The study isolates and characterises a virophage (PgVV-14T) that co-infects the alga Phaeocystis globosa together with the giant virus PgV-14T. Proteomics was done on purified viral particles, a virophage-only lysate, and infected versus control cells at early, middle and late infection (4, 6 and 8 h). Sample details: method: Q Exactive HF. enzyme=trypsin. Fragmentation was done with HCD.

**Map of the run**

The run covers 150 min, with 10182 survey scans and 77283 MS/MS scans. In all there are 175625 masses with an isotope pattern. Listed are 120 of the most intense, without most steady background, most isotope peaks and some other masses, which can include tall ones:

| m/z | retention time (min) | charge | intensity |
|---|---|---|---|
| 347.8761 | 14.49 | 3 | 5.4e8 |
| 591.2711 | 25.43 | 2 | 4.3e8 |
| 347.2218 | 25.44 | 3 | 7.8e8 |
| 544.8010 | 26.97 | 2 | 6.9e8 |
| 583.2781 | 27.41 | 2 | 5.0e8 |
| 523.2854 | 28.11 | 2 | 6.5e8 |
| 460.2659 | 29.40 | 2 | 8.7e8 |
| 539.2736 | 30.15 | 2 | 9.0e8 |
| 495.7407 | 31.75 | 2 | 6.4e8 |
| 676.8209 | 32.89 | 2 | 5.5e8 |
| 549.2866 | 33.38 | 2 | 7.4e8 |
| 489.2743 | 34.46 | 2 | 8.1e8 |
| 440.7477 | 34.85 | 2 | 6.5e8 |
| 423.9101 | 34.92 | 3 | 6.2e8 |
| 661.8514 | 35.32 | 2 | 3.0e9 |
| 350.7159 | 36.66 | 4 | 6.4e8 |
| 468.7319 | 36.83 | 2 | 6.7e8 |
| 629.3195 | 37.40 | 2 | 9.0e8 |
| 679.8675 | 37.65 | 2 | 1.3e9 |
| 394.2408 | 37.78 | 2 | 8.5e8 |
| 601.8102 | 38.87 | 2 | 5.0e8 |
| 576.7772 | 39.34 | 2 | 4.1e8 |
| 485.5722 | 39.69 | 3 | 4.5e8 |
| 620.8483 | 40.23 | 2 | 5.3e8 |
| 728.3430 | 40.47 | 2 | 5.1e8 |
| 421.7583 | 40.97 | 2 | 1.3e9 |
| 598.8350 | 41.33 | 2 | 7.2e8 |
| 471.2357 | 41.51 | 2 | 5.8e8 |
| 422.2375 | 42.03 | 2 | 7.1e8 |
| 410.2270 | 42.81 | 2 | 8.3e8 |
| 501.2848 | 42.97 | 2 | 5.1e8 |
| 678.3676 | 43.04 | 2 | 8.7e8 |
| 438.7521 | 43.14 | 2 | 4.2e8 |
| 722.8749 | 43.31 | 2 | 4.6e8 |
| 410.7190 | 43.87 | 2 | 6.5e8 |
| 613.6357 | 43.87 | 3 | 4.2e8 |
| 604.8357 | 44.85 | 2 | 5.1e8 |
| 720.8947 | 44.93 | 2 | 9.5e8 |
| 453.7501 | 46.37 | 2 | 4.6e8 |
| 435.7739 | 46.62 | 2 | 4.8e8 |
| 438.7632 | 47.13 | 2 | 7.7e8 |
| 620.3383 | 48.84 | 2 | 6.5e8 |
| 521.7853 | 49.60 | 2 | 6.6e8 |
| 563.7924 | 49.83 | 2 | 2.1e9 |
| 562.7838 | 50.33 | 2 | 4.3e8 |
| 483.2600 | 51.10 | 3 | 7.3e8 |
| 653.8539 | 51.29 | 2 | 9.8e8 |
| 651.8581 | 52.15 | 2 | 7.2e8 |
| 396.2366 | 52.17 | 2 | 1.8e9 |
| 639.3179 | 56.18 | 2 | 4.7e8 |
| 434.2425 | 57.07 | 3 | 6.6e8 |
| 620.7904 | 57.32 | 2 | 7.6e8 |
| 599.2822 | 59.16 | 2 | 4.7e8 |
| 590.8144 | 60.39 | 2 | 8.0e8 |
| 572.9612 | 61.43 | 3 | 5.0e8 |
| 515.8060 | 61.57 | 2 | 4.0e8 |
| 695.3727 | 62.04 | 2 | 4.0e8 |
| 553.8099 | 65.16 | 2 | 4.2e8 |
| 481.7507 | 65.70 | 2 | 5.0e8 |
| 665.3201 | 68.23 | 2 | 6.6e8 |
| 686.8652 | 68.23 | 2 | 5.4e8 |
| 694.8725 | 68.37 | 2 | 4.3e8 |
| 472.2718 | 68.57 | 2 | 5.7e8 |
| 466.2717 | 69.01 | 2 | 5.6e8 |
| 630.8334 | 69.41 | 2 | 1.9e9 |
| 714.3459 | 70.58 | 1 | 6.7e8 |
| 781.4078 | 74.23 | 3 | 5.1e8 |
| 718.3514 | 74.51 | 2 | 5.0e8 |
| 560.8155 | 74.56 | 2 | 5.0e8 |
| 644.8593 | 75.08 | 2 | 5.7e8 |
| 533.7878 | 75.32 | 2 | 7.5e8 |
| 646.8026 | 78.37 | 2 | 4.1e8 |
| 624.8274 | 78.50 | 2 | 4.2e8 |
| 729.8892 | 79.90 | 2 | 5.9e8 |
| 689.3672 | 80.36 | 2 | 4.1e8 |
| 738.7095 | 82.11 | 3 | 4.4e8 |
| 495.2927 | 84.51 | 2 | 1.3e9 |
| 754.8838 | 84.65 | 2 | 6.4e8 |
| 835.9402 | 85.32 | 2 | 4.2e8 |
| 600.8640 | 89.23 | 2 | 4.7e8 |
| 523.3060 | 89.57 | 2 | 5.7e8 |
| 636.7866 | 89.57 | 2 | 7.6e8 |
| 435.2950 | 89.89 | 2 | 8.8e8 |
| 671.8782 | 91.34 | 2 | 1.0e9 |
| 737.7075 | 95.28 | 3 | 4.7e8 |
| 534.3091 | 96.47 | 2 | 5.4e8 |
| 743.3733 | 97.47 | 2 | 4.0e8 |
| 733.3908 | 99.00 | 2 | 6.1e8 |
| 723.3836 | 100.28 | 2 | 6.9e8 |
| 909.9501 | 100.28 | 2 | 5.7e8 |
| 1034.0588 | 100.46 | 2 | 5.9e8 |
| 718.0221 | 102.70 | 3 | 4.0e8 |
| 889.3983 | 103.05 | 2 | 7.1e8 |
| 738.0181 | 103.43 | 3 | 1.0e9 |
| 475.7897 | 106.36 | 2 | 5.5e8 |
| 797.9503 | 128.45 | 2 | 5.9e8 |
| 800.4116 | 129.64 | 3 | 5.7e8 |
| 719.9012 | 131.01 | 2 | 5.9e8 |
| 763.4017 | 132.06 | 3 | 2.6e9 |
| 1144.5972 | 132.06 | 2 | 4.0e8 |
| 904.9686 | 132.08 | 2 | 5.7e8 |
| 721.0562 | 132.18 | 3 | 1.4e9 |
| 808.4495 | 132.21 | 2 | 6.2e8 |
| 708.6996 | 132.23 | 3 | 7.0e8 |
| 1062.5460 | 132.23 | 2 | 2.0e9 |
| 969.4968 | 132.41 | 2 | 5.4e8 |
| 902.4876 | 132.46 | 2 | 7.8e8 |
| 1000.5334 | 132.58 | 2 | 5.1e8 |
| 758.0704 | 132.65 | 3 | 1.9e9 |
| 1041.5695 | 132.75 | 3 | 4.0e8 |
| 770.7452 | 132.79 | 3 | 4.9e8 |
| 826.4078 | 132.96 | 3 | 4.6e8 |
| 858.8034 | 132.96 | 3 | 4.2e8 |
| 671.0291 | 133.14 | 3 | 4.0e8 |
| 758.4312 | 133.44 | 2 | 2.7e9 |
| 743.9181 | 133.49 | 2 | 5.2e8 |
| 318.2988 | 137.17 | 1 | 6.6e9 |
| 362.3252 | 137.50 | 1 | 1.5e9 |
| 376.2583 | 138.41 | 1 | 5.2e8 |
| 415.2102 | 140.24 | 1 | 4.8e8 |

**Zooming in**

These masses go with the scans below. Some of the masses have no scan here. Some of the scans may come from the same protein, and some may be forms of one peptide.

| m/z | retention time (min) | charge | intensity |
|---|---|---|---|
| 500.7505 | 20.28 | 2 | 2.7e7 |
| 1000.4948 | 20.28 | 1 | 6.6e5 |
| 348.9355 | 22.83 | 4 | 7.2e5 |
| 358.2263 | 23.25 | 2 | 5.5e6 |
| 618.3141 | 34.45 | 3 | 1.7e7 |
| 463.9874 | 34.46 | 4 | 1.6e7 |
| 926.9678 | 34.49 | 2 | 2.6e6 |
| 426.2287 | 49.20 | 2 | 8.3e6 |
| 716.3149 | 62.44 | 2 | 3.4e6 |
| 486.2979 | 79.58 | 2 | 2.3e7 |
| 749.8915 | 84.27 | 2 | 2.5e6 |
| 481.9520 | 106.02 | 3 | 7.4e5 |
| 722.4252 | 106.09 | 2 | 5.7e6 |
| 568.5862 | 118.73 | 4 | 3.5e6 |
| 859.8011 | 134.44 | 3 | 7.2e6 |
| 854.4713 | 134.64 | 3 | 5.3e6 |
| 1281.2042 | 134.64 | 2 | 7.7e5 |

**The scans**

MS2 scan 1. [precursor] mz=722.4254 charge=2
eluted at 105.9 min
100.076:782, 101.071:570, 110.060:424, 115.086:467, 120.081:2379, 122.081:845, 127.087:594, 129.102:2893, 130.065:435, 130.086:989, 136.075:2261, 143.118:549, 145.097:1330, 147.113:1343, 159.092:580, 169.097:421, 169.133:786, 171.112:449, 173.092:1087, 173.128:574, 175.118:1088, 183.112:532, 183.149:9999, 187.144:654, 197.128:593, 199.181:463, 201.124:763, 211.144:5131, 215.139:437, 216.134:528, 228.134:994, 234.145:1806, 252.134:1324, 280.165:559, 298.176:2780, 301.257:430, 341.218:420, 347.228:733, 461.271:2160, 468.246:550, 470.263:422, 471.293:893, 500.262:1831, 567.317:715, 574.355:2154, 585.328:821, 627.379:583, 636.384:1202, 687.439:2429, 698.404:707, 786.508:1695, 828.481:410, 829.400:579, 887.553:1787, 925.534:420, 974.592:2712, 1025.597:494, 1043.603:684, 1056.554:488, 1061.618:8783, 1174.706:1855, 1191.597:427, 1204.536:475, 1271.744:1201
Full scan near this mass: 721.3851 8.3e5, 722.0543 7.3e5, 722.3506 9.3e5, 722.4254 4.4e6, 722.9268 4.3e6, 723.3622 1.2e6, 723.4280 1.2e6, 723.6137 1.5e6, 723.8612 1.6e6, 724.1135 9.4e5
Labelled peaks: 147.113 [y1+ +K]; 234.145 [y2+ +S]; 347.228 [y3+ +L]; 461.271 [y4+ +N]; 574.355 [y5+ +L]; 687.439 [y6+ +I]; 786.508 [y7+ +V]; 887.553 [y8+ +T]; 974.592 [y9+ +S]; 1061.618 [y10+ +S]; 1174.706 [y11+ +L]; 1271.744 [y12+ +P]; 636.384 [y12++]; 173.092 [b2+ +AT]; 470.263 [b5+ +PLS]; 129.102 [y1-H2O+]; 130.086 [y1-NH3+]; 216.134 [y2-H2O+]; 1043.603 [y10-H2O+]; 627.379 [y12-H2O++]; 252.134 [b3-H2O+]; 145.097 [a2+]; 173.128 [LS-CO internal]; 183.112 [LS-H2O internal]; 183.149 [PL-CO internal]; 201.124 [LS internal]; 211.144 [PL internal]; 228.134 [LN internal]; 280.165 [PLS-H2O internal]; 298.176 [PLS internal]; 341.218 [ILN internal]; 585.328 [PLSSTV internal]
Sequence: ATPLSSTVILNLSK (0.99)
Protein: DNA sliding clamp PCNA (PANT1444_LOCUS20994, A0A7S0NGB5, Phaeocystis antarctica)

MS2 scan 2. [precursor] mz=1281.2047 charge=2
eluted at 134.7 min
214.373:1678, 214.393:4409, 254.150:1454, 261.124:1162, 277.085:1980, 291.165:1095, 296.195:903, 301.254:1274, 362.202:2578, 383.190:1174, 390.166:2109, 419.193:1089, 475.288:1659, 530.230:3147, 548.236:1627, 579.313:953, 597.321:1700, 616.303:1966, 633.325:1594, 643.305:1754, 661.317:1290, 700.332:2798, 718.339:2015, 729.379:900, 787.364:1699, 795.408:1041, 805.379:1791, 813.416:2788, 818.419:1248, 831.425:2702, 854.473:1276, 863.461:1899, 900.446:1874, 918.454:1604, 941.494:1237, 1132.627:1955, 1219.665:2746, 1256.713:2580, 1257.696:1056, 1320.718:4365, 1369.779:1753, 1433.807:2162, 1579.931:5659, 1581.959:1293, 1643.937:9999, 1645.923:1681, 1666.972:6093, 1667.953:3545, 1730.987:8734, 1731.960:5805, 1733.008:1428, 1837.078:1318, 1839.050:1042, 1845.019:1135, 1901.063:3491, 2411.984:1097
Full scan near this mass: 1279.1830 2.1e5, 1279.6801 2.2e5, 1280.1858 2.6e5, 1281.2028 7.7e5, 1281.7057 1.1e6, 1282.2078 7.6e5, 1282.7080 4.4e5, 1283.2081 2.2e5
Labelled peaks: 291.165 [y3+ +GSK]; 362.202 [y4+ +A]; 475.288 [y5+ +L]; 863.461 [y8+ +M(ox)QL]; 1132.627 [y11+ +GLV]; 1219.665 [y12+ +S]; 1320.718 [y13+ +T]; 1433.807 [y14+ +I]; 1643.937 [y16+ +PI]; 1730.987 [y17+ +S]; 1901.063 [y19+ +GI]; 419.193 [b4+]; 548.236 [b5+ +E]; 661.317 [b6+ +L]; 718.339 [b7+ +G]; 831.425 [b8+ +I]; 918.454 [b9+ +S]; 1256.713 [y13-CH4SO+]; 1579.931 [y16-CH4SO+]; 1666.972 [y17-CH4SO+]; 1837.078 [y19-CH4SO+]; 254.150 [b3-H2O+]; 530.230 [b5-H2O+]; 597.321 [b6-CH4SO+]; 643.305 [b6-H2O+]; 700.332 [b7-H2O+]; 813.416 [b8-H2O+]; 900.446 [b9-H2O+]; 633.325 [a6+]; 261.124 [LM(ox) internal]; 277.085 [M(ox)E internal]; 390.166 [LM(ox)E internal]
Sequence: GTLM(ox)ELGISPIITSGLVM(ox)QLLAGSK (0.99)
Protein: Translocon Sec61/SecY plug domain-containing protein (PANT1444_LOCUS4137, A0A7S0E7Q3, Phaeocystis antarctica)

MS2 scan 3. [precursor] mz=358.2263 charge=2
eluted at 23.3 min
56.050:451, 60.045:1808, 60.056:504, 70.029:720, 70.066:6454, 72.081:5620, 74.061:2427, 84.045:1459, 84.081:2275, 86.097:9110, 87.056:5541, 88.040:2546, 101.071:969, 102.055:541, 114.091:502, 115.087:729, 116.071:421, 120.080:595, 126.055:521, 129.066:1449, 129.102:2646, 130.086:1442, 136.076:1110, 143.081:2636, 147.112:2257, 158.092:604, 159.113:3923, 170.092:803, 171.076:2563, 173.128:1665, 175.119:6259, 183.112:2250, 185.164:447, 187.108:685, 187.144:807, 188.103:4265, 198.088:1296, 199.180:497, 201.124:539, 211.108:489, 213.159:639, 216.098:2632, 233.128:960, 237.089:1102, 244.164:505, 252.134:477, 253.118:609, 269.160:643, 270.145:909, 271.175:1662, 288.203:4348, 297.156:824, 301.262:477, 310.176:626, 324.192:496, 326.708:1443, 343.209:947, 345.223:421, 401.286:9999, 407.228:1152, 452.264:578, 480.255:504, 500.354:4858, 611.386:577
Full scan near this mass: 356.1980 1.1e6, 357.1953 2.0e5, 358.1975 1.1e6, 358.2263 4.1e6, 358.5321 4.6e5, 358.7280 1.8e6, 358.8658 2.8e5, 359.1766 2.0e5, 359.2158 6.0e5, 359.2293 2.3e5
Labelled peaks: 175.119 [y1+ +R]; 288.203 [y2+ +I]; 401.286 [y3+ +L]; 201.124 [b2+ +LS]; 158.092 [y1-NH3+]; 271.175 [y2-NH3+]; 183.112 [b2-H2O+]; 297.156 [b4-H2O+]; 173.128 [a2+]; 60.045 [imm. S]; 86.097 [imm. L/I]
Sequence: LSGGLIR (0.85)
Protein: Uncharacterized protein (PANT1444_LOCUS18498, A0A7S0HZ74, Phaeocystis antarctica)

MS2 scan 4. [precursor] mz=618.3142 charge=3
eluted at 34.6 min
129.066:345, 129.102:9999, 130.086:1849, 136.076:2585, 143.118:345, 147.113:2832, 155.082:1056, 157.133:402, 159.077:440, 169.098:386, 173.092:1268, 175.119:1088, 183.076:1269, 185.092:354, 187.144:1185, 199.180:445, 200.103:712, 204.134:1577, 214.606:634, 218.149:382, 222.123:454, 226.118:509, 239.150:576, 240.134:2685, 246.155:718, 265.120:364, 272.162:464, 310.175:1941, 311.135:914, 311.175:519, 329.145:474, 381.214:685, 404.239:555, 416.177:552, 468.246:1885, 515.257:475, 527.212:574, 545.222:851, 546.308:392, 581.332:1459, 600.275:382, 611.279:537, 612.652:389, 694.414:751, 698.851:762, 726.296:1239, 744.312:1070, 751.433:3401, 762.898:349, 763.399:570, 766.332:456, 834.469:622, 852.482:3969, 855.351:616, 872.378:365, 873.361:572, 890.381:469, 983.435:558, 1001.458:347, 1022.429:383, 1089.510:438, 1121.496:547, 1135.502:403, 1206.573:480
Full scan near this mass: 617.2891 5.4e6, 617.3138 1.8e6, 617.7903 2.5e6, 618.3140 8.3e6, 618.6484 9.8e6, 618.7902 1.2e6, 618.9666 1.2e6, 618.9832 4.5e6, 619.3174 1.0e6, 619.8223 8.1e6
Labelled peaks: 147.113 [y1+ +K]; 310.175 [y2+ +Y]; 381.214 [y3+ +A]; 468.246 [y4+ +S]; 581.332 [y5+ +I]; 694.414 [y6+ +L]; 751.433 [y7+ +G]; 852.482 [y8+ +T]; 698.851 [y13++]; 762.898 [y14++ +K]; 329.145 [b3+ +EAQ]; 744.312 [b7+]; 873.361 [b8+ +E]; 1001.458 [b9+ +K]; 129.102 [y1-H2O+]; 130.086 [y1-NH3+]; 834.469 [y8-H2O+]; 546.308 [y10-H2O++]; 183.076 [b2-H2O+]; 311.135 [b3-H2O+]; 611.279 [b6-H2O+]; 726.296 [b7-H2O+]; 855.351 [b8-H2O+]; 983.435 [b9-H2O+]; 173.092 [a2+]; 159.077 [TG internal]; 200.103 [AQ internal]; 272.162 [TGL internal]; 416.177 [KGDD internal]; 136.076 [imm. Y]; 763.399 [y14++ iso1]
Sequence: EAQKGDDEKTGLISAYK (0.99)
Protein: 14-3-3 domain-containing protein (PANT1444_LOCUS8585, A0A7S0HLR5, Phaeocystis antarctica)

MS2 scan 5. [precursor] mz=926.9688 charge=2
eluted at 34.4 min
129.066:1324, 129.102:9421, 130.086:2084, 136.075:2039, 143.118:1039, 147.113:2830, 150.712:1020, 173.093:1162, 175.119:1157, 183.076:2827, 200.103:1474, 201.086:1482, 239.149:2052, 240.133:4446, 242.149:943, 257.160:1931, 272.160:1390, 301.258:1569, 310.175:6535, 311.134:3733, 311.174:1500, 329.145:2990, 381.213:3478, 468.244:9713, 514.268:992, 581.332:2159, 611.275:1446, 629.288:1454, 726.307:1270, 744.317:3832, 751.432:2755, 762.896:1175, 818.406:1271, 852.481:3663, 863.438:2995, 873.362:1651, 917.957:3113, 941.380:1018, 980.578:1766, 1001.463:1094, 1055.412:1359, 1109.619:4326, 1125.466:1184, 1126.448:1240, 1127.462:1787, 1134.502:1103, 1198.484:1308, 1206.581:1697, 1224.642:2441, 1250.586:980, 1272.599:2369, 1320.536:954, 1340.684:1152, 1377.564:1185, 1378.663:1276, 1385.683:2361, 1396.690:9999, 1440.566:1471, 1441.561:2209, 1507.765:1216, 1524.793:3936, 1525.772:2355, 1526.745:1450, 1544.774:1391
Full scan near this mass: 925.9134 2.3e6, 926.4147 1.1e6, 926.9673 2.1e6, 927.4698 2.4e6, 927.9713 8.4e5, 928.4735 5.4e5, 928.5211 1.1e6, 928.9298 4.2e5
The same neutral mass as scan 4, at another charge and at about the same time. Recurring here: scan 4's y1+, y2+, y3+, y4+, y5+, y7+, y8+ and y14++.
Labelled peaks: 147.113 [y1+ +K]; 310.175 [y2+ +Y]; 381.213 [y3+ +A]; 468.244 [y4+ +S]; 581.332 [y5+ +I]; 751.432 [y7+ +GL]; 852.481 [y8+ +T]; 980.578 [y9+ +K]; 1109.619 [y10+ +E]; 1224.642 [y11+ +D]; 1396.690 [y13+ +GD]; 1524.793 [y14+ +K]; 762.896 [y14++]; 201.086 [b2+ +EA]; 329.145 [b3+ +Q]; 514.268 [b5+ +KG]; 629.288 [b6+ +D]; 744.317 [b7+ +D]; 873.362 [b8+ +E]; 1001.463 [b9+ +K]; 1272.599 [b12+ +TGL]; 1385.683 [b13+ +I]; 129.102 [y1-H2O+]; 130.086 [y1-NH3+]; 1378.663 [y13-H2O+]; 1507.765 [y14-NH3+]; 818.406 [y15-NH3++]; 183.076 [b2-H2O+]; 311.134 [b3-H2O+]; 611.275 [b6-H2O+]; 726.307 [b7-H2O+]; 1526.745 [b15-NH3+]; 173.093 [a2+]; 917.957 [parent-H2O++]; 200.103 [AQ internal]; 257.160 [QK internal]; 272.160 [TGL internal]; 136.075 [imm. Y]
Sequence: EAQKGDDEKTGLISAYK (0.99)
Protein: 14-3-3 domain-containing protein (PANT1444_LOCUS8585, A0A7S0HLR5, Phaeocystis antarctica)

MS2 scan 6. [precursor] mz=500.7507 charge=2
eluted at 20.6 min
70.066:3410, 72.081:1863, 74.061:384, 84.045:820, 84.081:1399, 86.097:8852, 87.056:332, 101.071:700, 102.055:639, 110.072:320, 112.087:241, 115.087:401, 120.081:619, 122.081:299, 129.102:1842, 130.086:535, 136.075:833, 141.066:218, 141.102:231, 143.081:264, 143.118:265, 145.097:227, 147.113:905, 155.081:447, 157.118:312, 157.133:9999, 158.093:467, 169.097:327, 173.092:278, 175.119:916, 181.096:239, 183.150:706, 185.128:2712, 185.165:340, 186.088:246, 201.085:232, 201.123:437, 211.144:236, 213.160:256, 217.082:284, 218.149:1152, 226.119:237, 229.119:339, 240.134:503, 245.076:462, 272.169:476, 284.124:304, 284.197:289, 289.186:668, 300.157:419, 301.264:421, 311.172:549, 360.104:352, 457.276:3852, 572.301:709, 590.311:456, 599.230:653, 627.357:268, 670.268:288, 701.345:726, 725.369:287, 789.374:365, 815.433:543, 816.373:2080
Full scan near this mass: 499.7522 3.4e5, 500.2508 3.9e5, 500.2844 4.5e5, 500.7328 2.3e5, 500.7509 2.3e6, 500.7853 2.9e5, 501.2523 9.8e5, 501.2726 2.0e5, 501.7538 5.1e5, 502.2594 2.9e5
Labelled peaks: 147.113 [y1+ +K]; 218.149 [y2+ +A]; 289.186 [y3+ +A]; 457.276 [y5+ +PA]; 572.301 [y6+ +D]; 701.345 [y7+ +E]; 816.373 [y8+ +D]; 185.128 [b2+ +AL]; 300.157 [b3+ +D]; 129.102 [y1-H2O+]; 130.086 [y1-NH3+]; 201.123 [y2-NH3+]; 157.133 [a2+]; 115.087 [AA-CO internal]; 141.102 [PA-CO internal]; 143.081 [AA internal]; 169.097 [PA internal]; 217.082 [DE-CO internal]; 229.119 [LD internal]; 240.134 [PAA internal]; 245.076 [DE internal]; 284.124 [DPA internal]; 311.172 [PAAA internal]; 360.104 [DED internal]; 70.066 [imm. P]; 84.045 [imm. E-H2O]; 84.081 [imm. K-NH3]; 86.097 [imm. L/I]; 102.055 [imm. E]
Sequence: ALDEDPAAAK (0.95)
Protein: Small ribosomal subunit protein uS10 domain-containing protein (PANT1444_LOCUS21160, A0A7S0I5H7, Phaeocystis antarctica)

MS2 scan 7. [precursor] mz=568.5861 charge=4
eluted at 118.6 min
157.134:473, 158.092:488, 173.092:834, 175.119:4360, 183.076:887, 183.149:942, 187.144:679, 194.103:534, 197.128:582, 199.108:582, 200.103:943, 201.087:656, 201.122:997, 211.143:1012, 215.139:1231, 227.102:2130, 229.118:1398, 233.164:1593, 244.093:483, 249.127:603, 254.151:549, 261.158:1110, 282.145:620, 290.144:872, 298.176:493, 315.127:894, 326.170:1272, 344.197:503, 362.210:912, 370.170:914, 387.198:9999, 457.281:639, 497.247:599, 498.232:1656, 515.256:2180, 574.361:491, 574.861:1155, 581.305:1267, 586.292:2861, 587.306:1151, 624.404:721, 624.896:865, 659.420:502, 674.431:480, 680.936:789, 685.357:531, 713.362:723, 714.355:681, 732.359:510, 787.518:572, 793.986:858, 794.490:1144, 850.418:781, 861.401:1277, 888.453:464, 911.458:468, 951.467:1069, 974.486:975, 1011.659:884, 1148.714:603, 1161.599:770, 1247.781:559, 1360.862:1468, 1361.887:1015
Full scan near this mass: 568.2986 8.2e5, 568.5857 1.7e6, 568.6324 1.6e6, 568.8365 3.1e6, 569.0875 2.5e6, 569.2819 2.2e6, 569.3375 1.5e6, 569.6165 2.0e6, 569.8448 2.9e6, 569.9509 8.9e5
Labelled peaks: 175.119 [y1+ +R]; 290.144 [y2+ +D]; 387.198 [y3+ +P]; 194.103 [y3++]; 515.256 [y4+ +Q]; 586.292 [y5+ +A]; 685.357 [y6+ +V]; 911.458 [y8+ +PE]; 261.158 [b2+ +FL]; 362.210 [b3+ +T]; 574.361 [b5+ +LV]; 1011.659 [b9+]; 1148.714 [b10+ +H]; 574.861 [b10++]; 1247.781 [b11+ +V]; 624.404 [b11++]; 1360.862 [b12+ +L]; 680.936 [b12++]; 793.986 [b14++ +PE]; 158.092 [y1-NH3+]; 370.170 [y3-NH3+]; 497.247 [y4-H2O+]; 498.232 [y4-NH3+]; 249.127 [y4-H2O++]; 344.197 [b3-H2O+]; 457.281 [b4-H2O+]; 233.164 [a2+]; 183.149 [LP-CO internal]; 187.144 [LT-CO internal]; 197.128 [PV internal]; 199.108 [PE-CO internal]; 200.103 [AQ internal]; 201.122 [EV-CO internal]; 211.143 [LP internal]; 215.139 [LT internal]; 227.102 [PE internal]; 229.118 [EV internal]; 326.170 [PEV internal]; 659.420 [PVLHVL internal]; 794.490 [b14++ iso1]
Sequence: FLTLVKPVLHVLPEVAQPDR (0.99)
Protein: Translocon Sec61/SecY plug domain-containing protein (PANT1444_LOCUS4137, A0A7S0E7Q3, Phaeocystis antarctica)

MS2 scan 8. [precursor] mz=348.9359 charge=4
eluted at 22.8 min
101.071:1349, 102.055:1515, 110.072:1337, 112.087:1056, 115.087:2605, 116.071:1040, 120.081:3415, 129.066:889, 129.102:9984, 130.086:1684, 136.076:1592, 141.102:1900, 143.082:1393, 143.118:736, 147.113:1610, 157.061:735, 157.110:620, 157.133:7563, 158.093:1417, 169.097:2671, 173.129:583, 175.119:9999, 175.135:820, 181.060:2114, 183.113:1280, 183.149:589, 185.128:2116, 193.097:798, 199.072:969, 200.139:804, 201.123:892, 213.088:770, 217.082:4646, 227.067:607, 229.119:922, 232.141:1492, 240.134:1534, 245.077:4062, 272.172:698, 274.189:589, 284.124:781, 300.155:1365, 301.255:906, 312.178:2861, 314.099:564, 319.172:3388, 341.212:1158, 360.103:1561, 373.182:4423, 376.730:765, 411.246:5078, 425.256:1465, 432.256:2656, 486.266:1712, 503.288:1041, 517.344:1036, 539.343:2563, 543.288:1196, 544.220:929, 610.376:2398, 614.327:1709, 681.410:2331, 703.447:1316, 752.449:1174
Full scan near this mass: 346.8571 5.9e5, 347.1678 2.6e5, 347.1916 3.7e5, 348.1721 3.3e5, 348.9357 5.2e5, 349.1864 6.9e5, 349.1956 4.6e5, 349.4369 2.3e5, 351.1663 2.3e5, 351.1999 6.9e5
Against scan 6, the neutral mass is about 392.23 Da heavier. The peaks in common include that scan's b2+ and b3+. Shifted by that mass: that scan's y1+ to 539.343 (y4+ here), y2+ to 610.376 (y5+ here), y3+ to 681.410 (y6+ here).
Labelled peaks: 175.119 [y1+ +R]; 312.178 [y2+ +H]; 411.246 [y3+ +V]; 539.343 [y4+ +K]; 610.376 [y5+ +A]; 681.410 [y6+ +A]; 341.212 [y6++]; 752.449 [y7+ +A]; 376.730 [y7++]; 425.256 [y8++ +P]; 185.128 [b2+ +AL]; 300.155 [b3+ +D]; 544.220 [b5+ +ED]; 157.110 [y1-H2O+]; 158.093 [y1-NH3+]; 157.133 [a2+]; 240.134 [PAA internal]; 284.124 [DPA internal]; 360.103 [DED internal]; 102.055 [imm. E]; 110.072 [imm. H]; 112.087 [imm. R-NH3]
Sequence: ALDEDPAAAKVHR (0.99)
Protein: Small ribosomal subunit protein uS10 domain-containing protein (PANT1444_LOCUS21160, A0A7S0I5H7, Phaeocystis antarctica)

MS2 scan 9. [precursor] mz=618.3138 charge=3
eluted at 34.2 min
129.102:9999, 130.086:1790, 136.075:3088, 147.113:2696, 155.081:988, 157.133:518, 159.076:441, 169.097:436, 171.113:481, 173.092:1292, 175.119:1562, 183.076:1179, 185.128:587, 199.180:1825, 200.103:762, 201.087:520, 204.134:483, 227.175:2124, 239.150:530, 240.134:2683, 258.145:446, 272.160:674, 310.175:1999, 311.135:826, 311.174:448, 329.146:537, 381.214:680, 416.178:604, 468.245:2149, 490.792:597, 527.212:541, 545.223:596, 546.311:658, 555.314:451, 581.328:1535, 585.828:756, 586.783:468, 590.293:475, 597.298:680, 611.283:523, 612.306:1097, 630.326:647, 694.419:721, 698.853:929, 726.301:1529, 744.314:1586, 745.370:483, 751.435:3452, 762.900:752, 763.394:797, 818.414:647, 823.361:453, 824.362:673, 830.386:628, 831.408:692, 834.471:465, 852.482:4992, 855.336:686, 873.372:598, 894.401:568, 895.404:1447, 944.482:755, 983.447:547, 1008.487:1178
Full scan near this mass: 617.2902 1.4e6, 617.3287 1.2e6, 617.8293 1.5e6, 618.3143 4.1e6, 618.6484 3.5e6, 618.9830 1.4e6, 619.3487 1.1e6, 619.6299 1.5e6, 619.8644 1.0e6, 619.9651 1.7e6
The same precursor as scan 4 and at about the same time. Shared peaks include scan 4's y3+, y4+, y5+, y6+, y7+, y8+, y13++ and y14++.
Labelled peaks: 147.113 [y1+ +K]; 310.175 [y2+ +Y]; 381.214 [y3+ +A]; 468.245 [y4+ +S]; 581.328 [y5+ +I]; 694.419 [y6+ +L]; 751.435 [y7+ +G]; 852.482 [y8+ +T]; 490.792 [y9++ +K]; 555.314 [y10++ +E]; 698.853 [y13++ +GDD]; 762.900 [y14++ +K]; 201.087 [b2+ +EA]; 329.146 [b3+ +Q]; 744.314 [b7+]; 129.102 [y1-H2O+]; 130.086 [y1-NH3+]; 834.471 [y8-H2O+]; 546.311 [y10-H2O++]; 818.414 [y15-NH3++]; 183.076 [b2-H2O+]; 311.135 [b3-H2O+]; 611.283 [b6-H2O+]; 726.301 [b7-H2O+]; 983.447 [b9-H2O+]; 173.092 [a2+]; 612.306 [parent-H2O+++]; 159.076 [TG internal]; 171.113 [GL internal]; 199.180 [LI-CO internal]; 200.103 [AQ internal]; 227.175 [LI internal]; 240.134 [EK-H2O internal]; 258.145 [EK internal]; 272.160 [TGL internal]; 416.178 [KGDD internal]; 136.075 [imm. Y]
Sequence: EAQKGDDEKTGLISAYK (0.99)
Protein: 14-3-3 domain-containing protein (PANT1444_LOCUS8585, A0A7S0HLR5, Phaeocystis antarctica)

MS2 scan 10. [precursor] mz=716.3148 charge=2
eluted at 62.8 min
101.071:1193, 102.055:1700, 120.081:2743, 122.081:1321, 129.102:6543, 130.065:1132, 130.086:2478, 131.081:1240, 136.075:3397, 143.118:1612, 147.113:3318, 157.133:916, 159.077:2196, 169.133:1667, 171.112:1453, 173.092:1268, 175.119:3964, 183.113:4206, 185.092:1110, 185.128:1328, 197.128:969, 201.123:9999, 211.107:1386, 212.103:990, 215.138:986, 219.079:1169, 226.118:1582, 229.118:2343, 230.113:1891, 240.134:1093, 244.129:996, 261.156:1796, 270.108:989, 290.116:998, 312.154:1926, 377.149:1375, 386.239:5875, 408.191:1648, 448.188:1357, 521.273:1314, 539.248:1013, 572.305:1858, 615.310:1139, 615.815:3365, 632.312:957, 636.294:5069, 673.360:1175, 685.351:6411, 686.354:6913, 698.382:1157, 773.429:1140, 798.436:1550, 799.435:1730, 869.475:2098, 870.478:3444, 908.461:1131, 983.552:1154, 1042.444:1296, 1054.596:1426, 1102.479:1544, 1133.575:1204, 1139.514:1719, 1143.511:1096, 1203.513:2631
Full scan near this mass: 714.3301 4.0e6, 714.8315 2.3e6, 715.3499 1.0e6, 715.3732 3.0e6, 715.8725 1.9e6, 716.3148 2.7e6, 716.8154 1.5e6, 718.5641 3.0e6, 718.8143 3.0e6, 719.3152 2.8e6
Labelled peaks: none
Sequence: none found

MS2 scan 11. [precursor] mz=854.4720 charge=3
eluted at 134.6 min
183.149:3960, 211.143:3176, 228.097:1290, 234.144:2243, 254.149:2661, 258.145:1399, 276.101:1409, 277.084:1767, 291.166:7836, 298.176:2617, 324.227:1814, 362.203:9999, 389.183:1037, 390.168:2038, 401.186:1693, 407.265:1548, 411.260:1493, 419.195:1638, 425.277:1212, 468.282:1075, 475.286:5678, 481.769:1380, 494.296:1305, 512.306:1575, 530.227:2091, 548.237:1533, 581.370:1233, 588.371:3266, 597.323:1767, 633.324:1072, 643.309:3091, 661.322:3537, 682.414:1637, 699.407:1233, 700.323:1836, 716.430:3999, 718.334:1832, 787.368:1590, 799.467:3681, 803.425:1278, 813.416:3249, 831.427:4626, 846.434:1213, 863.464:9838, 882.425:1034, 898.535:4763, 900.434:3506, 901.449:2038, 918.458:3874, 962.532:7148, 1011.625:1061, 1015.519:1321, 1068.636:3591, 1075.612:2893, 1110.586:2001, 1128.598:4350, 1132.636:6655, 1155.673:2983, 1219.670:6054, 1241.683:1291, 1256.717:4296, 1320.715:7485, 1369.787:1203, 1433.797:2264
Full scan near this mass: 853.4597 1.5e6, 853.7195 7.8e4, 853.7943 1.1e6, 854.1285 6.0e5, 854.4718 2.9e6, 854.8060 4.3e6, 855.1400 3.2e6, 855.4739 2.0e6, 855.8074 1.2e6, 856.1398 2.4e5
The same neutral mass as scan 2, in a different charge state and at about the same time. Recurring here: scan 2's y3+, y4+, y5+, y8+, y11+, y12+, y13+ and y14+.
Labelled peaks: 234.144 [y2+ +SK]; 291.166 [y3+ +G]; 362.203 [y4+ +A]; 475.286 [y5+ +L]; 588.371 [y6+ +L]; 716.430 [y7+ +Q]; 863.464 [y8+ +M(ox)]; 962.532 [y9+ +V]; 481.769 [y9++]; 1075.612 [y10+ +L]; 1132.636 [y11+ +G]; 1219.670 [y12+ +S]; 1320.715 [y13+ +T]; 1433.797 [y14+ +I]; 419.195 [b4+]; 548.237 [b5+ +E]; 661.322 [b6+ +L]; 831.427 [b8+ +GI]; 918.458 [b9+ +S]; 1015.519 [b10+ +P]; 1128.598 [b11+ +I]; 1241.683 [b12+ +I]; 699.407 [y7-NH3+]; 799.467 [y8-CH4SO+]; 846.434 [y8-NH3+]; 898.535 [y9-CH4SO+]; 1068.636 [y11-CH4SO+]; 1155.673 [y12-CH4SO+]; 1256.717 [y13-CH4SO+]; 254.149 [b3-H2O+]; 401.186 [b4-H2O+]; 530.227 [b5-H2O+]; 597.323 [b6-CH4SO+]; 643.309 [b6-H2O+]; 813.416 [b8-H2O+]; 1110.586 [b11-H2O+]; 633.324 [a6+]; 183.149 [PI-CO internal]; 211.143 [PI internal]; 258.145 [GIS internal]; 276.101 [M(ox)Q internal]; 277.084 [M(ox)E internal]; 298.176 [ISP internal]; 324.227 [PII internal]; 389.183 [M(ox)QL internal]; 390.168 [LM(ox)E internal]; 411.260 [ISPI internal]; 425.277 [PIIT internal]; 512.306 [PIITS internal]
Sequence: GTLM(ox)ELGISPIITSGLVM(ox)QLLAGSK (0.99)
Protein: Translocon Sec61/SecY plug domain-containing protein (PANT1444_LOCUS4137, A0A7S0E7Q3, Phaeocystis antarctica)

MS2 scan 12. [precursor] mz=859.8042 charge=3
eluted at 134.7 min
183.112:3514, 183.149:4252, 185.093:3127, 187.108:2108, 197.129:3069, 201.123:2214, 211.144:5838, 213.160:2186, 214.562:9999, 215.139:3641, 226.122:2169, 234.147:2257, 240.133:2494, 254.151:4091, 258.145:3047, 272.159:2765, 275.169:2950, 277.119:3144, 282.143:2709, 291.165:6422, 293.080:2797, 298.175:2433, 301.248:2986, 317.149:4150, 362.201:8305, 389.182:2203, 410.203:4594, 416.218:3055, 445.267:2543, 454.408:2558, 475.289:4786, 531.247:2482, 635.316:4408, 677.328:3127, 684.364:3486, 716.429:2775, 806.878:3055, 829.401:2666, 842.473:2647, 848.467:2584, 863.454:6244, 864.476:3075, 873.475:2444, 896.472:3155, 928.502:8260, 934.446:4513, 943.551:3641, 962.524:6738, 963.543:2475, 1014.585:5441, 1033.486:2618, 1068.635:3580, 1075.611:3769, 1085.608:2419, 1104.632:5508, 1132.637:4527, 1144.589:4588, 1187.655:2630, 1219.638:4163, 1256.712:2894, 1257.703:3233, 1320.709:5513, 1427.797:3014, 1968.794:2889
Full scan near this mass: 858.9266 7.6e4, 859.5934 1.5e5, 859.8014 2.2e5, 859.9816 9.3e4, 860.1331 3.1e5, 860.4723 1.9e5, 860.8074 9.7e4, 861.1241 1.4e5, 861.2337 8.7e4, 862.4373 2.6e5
Against scan 2, this peptide measures about 16.00 Da heavier. Recurring here: that scan's y3+, y4+, y5+, y8+, y11+ and y13+. Shifted by that mass: scan 2's b6+ to 677.328, b9+ to 934.446.
Labelled peaks: 234.147 [y2+ +SK]; 291.165 [y3+ +G]; 362.201 [y4+ +A]; 475.289 [y5+ +L]; 716.429 [y7+ +QL]; 863.454 [y8+ +M(ox)]; 962.524 [y9+ +V]; 1075.611 [y10+ +L]; 1132.637 [y11+ +G]; 1320.709 [y13+ +TS]; 272.159 [b3+ +GTL]; 677.328 [b6+ +M(diox)EL]; 934.446 [b9+ +GIS]; 1144.589 [b11+ +PI]; 1068.635 [y11-CH4SO+]; 1256.712 [y13-CH4SO+]; 254.151 [b3-H2O+]; 829.401 [b8-H2O+]; 240.133 [GIS-H2O internal]; 258.145 [GIS internal]; 298.175 [ISP internal]; 389.182 [M(ox)QL internal]
Sequence: GTLM(diox)ELGISPIITSGLVM(ox)QLLAGSK (0.80)
Protein: Translocon Sec61/SecY plug domain-containing protein (PANT1444_LOCUS4137, A0A7S0E7Q3, Phaeocystis antarctica), if the peptide is right

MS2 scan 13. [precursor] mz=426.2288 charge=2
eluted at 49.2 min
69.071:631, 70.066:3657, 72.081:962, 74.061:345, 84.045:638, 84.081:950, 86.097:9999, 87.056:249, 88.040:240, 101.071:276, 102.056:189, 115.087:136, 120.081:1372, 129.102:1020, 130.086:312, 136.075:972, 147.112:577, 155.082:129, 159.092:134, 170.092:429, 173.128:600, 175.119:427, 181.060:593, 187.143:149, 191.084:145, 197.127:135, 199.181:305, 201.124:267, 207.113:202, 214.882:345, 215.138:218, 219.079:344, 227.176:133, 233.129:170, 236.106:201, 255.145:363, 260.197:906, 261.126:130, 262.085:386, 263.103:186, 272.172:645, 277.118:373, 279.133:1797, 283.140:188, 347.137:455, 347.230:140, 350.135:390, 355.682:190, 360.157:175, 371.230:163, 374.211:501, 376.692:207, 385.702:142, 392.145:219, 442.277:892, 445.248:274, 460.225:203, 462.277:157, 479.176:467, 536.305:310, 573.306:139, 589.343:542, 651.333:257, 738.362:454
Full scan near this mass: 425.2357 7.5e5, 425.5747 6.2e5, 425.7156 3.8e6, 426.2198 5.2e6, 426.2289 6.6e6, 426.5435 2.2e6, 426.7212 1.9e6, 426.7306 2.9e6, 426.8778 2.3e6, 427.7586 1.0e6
Labelled peaks: 147.112 [y1+ +K]; 260.197 [y2+ +L]; 536.305 [y4+ +FE]; 651.333 [y5+ +D]; 738.362 [y6+ +S]; 201.124 [b2+ +IS]; 129.102 [y1-H2O+]; 130.086 [y1-NH3+]; 371.230 [y3-H2O+]; 173.128 [a2+]; 350.135 [SDF internal]; 392.145 [DFE internal]; 479.176 [SDFE internal]; 84.045 [imm. E-H2O]; 84.081 [imm. K-NH3]; 86.097 [imm. L/I]; 88.040 [imm. D]; 102.056 [imm. E]; 120.081 [imm. F]
Sequence: ISDFELK (0.98)
Protein: DNA sliding clamp PCNA (PANT1444_LOCUS20994, A0A7S0NGB5, Phaeocystis antarctica)

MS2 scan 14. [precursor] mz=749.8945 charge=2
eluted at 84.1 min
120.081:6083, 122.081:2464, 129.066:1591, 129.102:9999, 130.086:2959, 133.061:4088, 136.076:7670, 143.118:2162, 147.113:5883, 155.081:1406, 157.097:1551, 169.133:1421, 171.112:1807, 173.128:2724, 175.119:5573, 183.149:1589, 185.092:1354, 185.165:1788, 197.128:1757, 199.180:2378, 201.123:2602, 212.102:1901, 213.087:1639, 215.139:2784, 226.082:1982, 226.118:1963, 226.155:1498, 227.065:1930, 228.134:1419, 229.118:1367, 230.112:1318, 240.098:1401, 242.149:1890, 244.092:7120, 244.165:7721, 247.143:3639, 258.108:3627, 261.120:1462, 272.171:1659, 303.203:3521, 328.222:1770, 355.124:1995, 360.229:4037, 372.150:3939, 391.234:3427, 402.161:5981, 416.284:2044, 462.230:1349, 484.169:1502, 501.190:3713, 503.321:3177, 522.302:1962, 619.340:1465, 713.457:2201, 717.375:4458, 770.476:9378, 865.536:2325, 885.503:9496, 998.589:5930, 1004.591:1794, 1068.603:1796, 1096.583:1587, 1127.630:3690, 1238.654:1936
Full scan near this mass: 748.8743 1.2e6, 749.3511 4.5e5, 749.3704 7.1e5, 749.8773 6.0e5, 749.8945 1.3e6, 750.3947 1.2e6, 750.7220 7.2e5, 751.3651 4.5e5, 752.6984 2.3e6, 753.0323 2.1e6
Labelled peaks: 147.113 [y1+ +K]; 303.203 [y3+ +GV]; 416.284 [y4+ +I]; 503.321 [y5+ +S]; 713.457 [y7+ +PL]; 770.476 [y8+ +G]; 885.503 [y9+ +D]; 998.589 [y10+ +L]; 1127.630 [y11+ +E]; 244.092 [b2+ +DQ]; 372.150 [b3+ +Q]; 501.190 [b4+ +E]; 129.102 [y1-H2O+]; 130.086 [y1-NH3+]; 1238.654 [y12-NH3+]; 619.340 [y12-H2O++]; 226.082 [b2-H2O+]; 227.065 [b2-NH3+]; 355.124 [b3-NH3+]; 484.169 [b4-NH3+]
Sequence: DQQELDGPLSIGVK (0.99)
Protein: Uncharacterized protein (PANT1444_LOCUS693, A0A7S0DZ57, Phaeocystis antarctica)

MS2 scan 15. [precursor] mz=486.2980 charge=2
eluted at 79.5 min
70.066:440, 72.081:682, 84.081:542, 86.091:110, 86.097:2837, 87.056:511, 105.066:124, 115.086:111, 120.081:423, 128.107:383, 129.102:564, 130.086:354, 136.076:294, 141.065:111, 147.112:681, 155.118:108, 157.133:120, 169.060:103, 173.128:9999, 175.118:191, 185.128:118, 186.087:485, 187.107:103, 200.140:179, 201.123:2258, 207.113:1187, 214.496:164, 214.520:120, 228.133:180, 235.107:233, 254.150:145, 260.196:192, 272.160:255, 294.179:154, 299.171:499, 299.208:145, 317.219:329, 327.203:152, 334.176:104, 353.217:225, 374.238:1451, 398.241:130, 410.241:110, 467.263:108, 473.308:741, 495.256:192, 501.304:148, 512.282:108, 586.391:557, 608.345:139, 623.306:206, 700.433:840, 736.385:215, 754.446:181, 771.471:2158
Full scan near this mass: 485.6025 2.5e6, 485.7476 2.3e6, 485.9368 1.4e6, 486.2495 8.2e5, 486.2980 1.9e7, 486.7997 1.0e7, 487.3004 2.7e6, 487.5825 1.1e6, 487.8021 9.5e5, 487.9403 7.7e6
Labelled peaks: 147.112 [y1+ +K]; 473.308 [y4+ +KTP]; 586.391 [y5+ +L]; 771.471 [y7+ +GQ]; 201.123 [b2+ +SI]; 129.102 [y1-H2O+]; 130.086 [y1-NH3+]; 327.203 [y3-H2O+]; 754.446 [y7-NH3+]; 173.128 [a2+]; 186.087 [GQ internal]; 299.171 [IGQ internal]; 70.066 [imm. P]; 84.081 [imm. K-NH3]; 86.097 [imm. L/I]
Sequence: SIGQLKTPK (0.60)
Protein: Uncharacterized protein (PANT1444_LOCUS5642, A0A7S0HHY6, Phaeocystis antarctica), if the peptide is right

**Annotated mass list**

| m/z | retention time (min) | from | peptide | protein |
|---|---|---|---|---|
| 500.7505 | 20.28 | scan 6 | ALDEDPAAAK | Small ribosomal subunit protein uS10 domain-containing protein (A0A7S0I5H7) |
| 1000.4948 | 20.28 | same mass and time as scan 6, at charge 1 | ALDEDPAAAK | Small ribosomal subunit protein uS10 domain-containing protein (A0A7S0I5H7) |
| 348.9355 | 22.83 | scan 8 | ALDEDPAAAKVHR | Small ribosomal subunit protein uS10 domain-containing protein (A0A7S0I5H7) |
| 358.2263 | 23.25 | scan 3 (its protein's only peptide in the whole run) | LSGGLIR | Uncharacterized protein (A0A7S0HZ74) (rests on one peptide) |
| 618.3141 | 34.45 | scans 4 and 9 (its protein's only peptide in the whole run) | EAQKGDDEKTGLISAYK | 14-3-3 domain-containing protein (A0A7S0HLR5) (rests on one peptide) |
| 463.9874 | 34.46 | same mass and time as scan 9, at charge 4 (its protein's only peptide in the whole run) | EAQKGDDEKTGLISAYK | 14-3-3 domain-containing protein (A0A7S0HLR5) (rests on one peptide) |
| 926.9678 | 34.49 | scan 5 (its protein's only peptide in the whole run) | EAQKGDDEKTGLISAYK | 14-3-3 domain-containing protein (A0A7S0HLR5) (rests on one peptide) |
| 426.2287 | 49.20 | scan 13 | ISDFELK | DNA sliding clamp PCNA (A0A7S0NGB5) |
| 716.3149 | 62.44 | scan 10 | unknown | - |
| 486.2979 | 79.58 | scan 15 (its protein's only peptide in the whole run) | SIGQLKTPK (uncertain) | Uncharacterized protein (A0A7S0HHY6), if the peptide is right (rests on one peptide) |
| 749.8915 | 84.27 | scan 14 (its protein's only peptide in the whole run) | DQQELDGPLSIGVK | Uncharacterized protein (A0A7S0DZ57) (rests on one peptide) |
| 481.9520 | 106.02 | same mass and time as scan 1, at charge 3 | ATPLSSTVILNLSK | DNA sliding clamp PCNA (A0A7S0NGB5) |
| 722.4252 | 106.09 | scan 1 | ATPLSSTVILNLSK | DNA sliding clamp PCNA (A0A7S0NGB5) |
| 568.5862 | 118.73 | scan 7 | FLTLVKPVLHVLPEVAQPDR | Translocon Sec61/SecY plug domain-containing protein (A0A7S0E7Q3) |
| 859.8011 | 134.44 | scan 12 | GTLM(diox)ELGISPIITSGLVM(ox)QLLAGSK (uncertain) | Translocon Sec61/SecY plug domain-containing protein (A0A7S0E7Q3), if the peptide is right |
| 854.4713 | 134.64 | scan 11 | GTLM(ox)ELGISPIITSGLVM(ox)QLLAGSK | Translocon Sec61/SecY plug domain-containing protein (A0A7S0E7Q3) |
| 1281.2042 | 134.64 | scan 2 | GTLM(ox)ELGISPIITSGLVM(ox)QLLAGSK | Translocon Sec61/SecY plug domain-containing protein (A0A7S0E7Q3) |

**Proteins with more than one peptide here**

- Scans 1 and 13: 2 peptides of DNA sliding clamp PCNA (PANT1444_LOCUS20994, A0A7S0NGB5, Phaeocystis antarctica). These scans cover residues 111-117 and 219-232 of its 260 residues.
- Scans 2, 7 and 11: 2 peptides of Translocon Sec61/SecY plug domain-containing protein (PANT1444_LOCUS4137, A0A7S0E7Q3, Phaeocystis antarctica). These scans cover residues 24-43 and 93-117 of its 464 residues. Scan 12 may belong here too.
- Scans 6 and 8: 2 peptides of Small ribosomal subunit protein uS10 domain-containing protein (PANT1444_LOCUS21160, A0A7S0I5H7, Phaeocystis antarctica). These scans cover residues 17-29 of its 130 residues.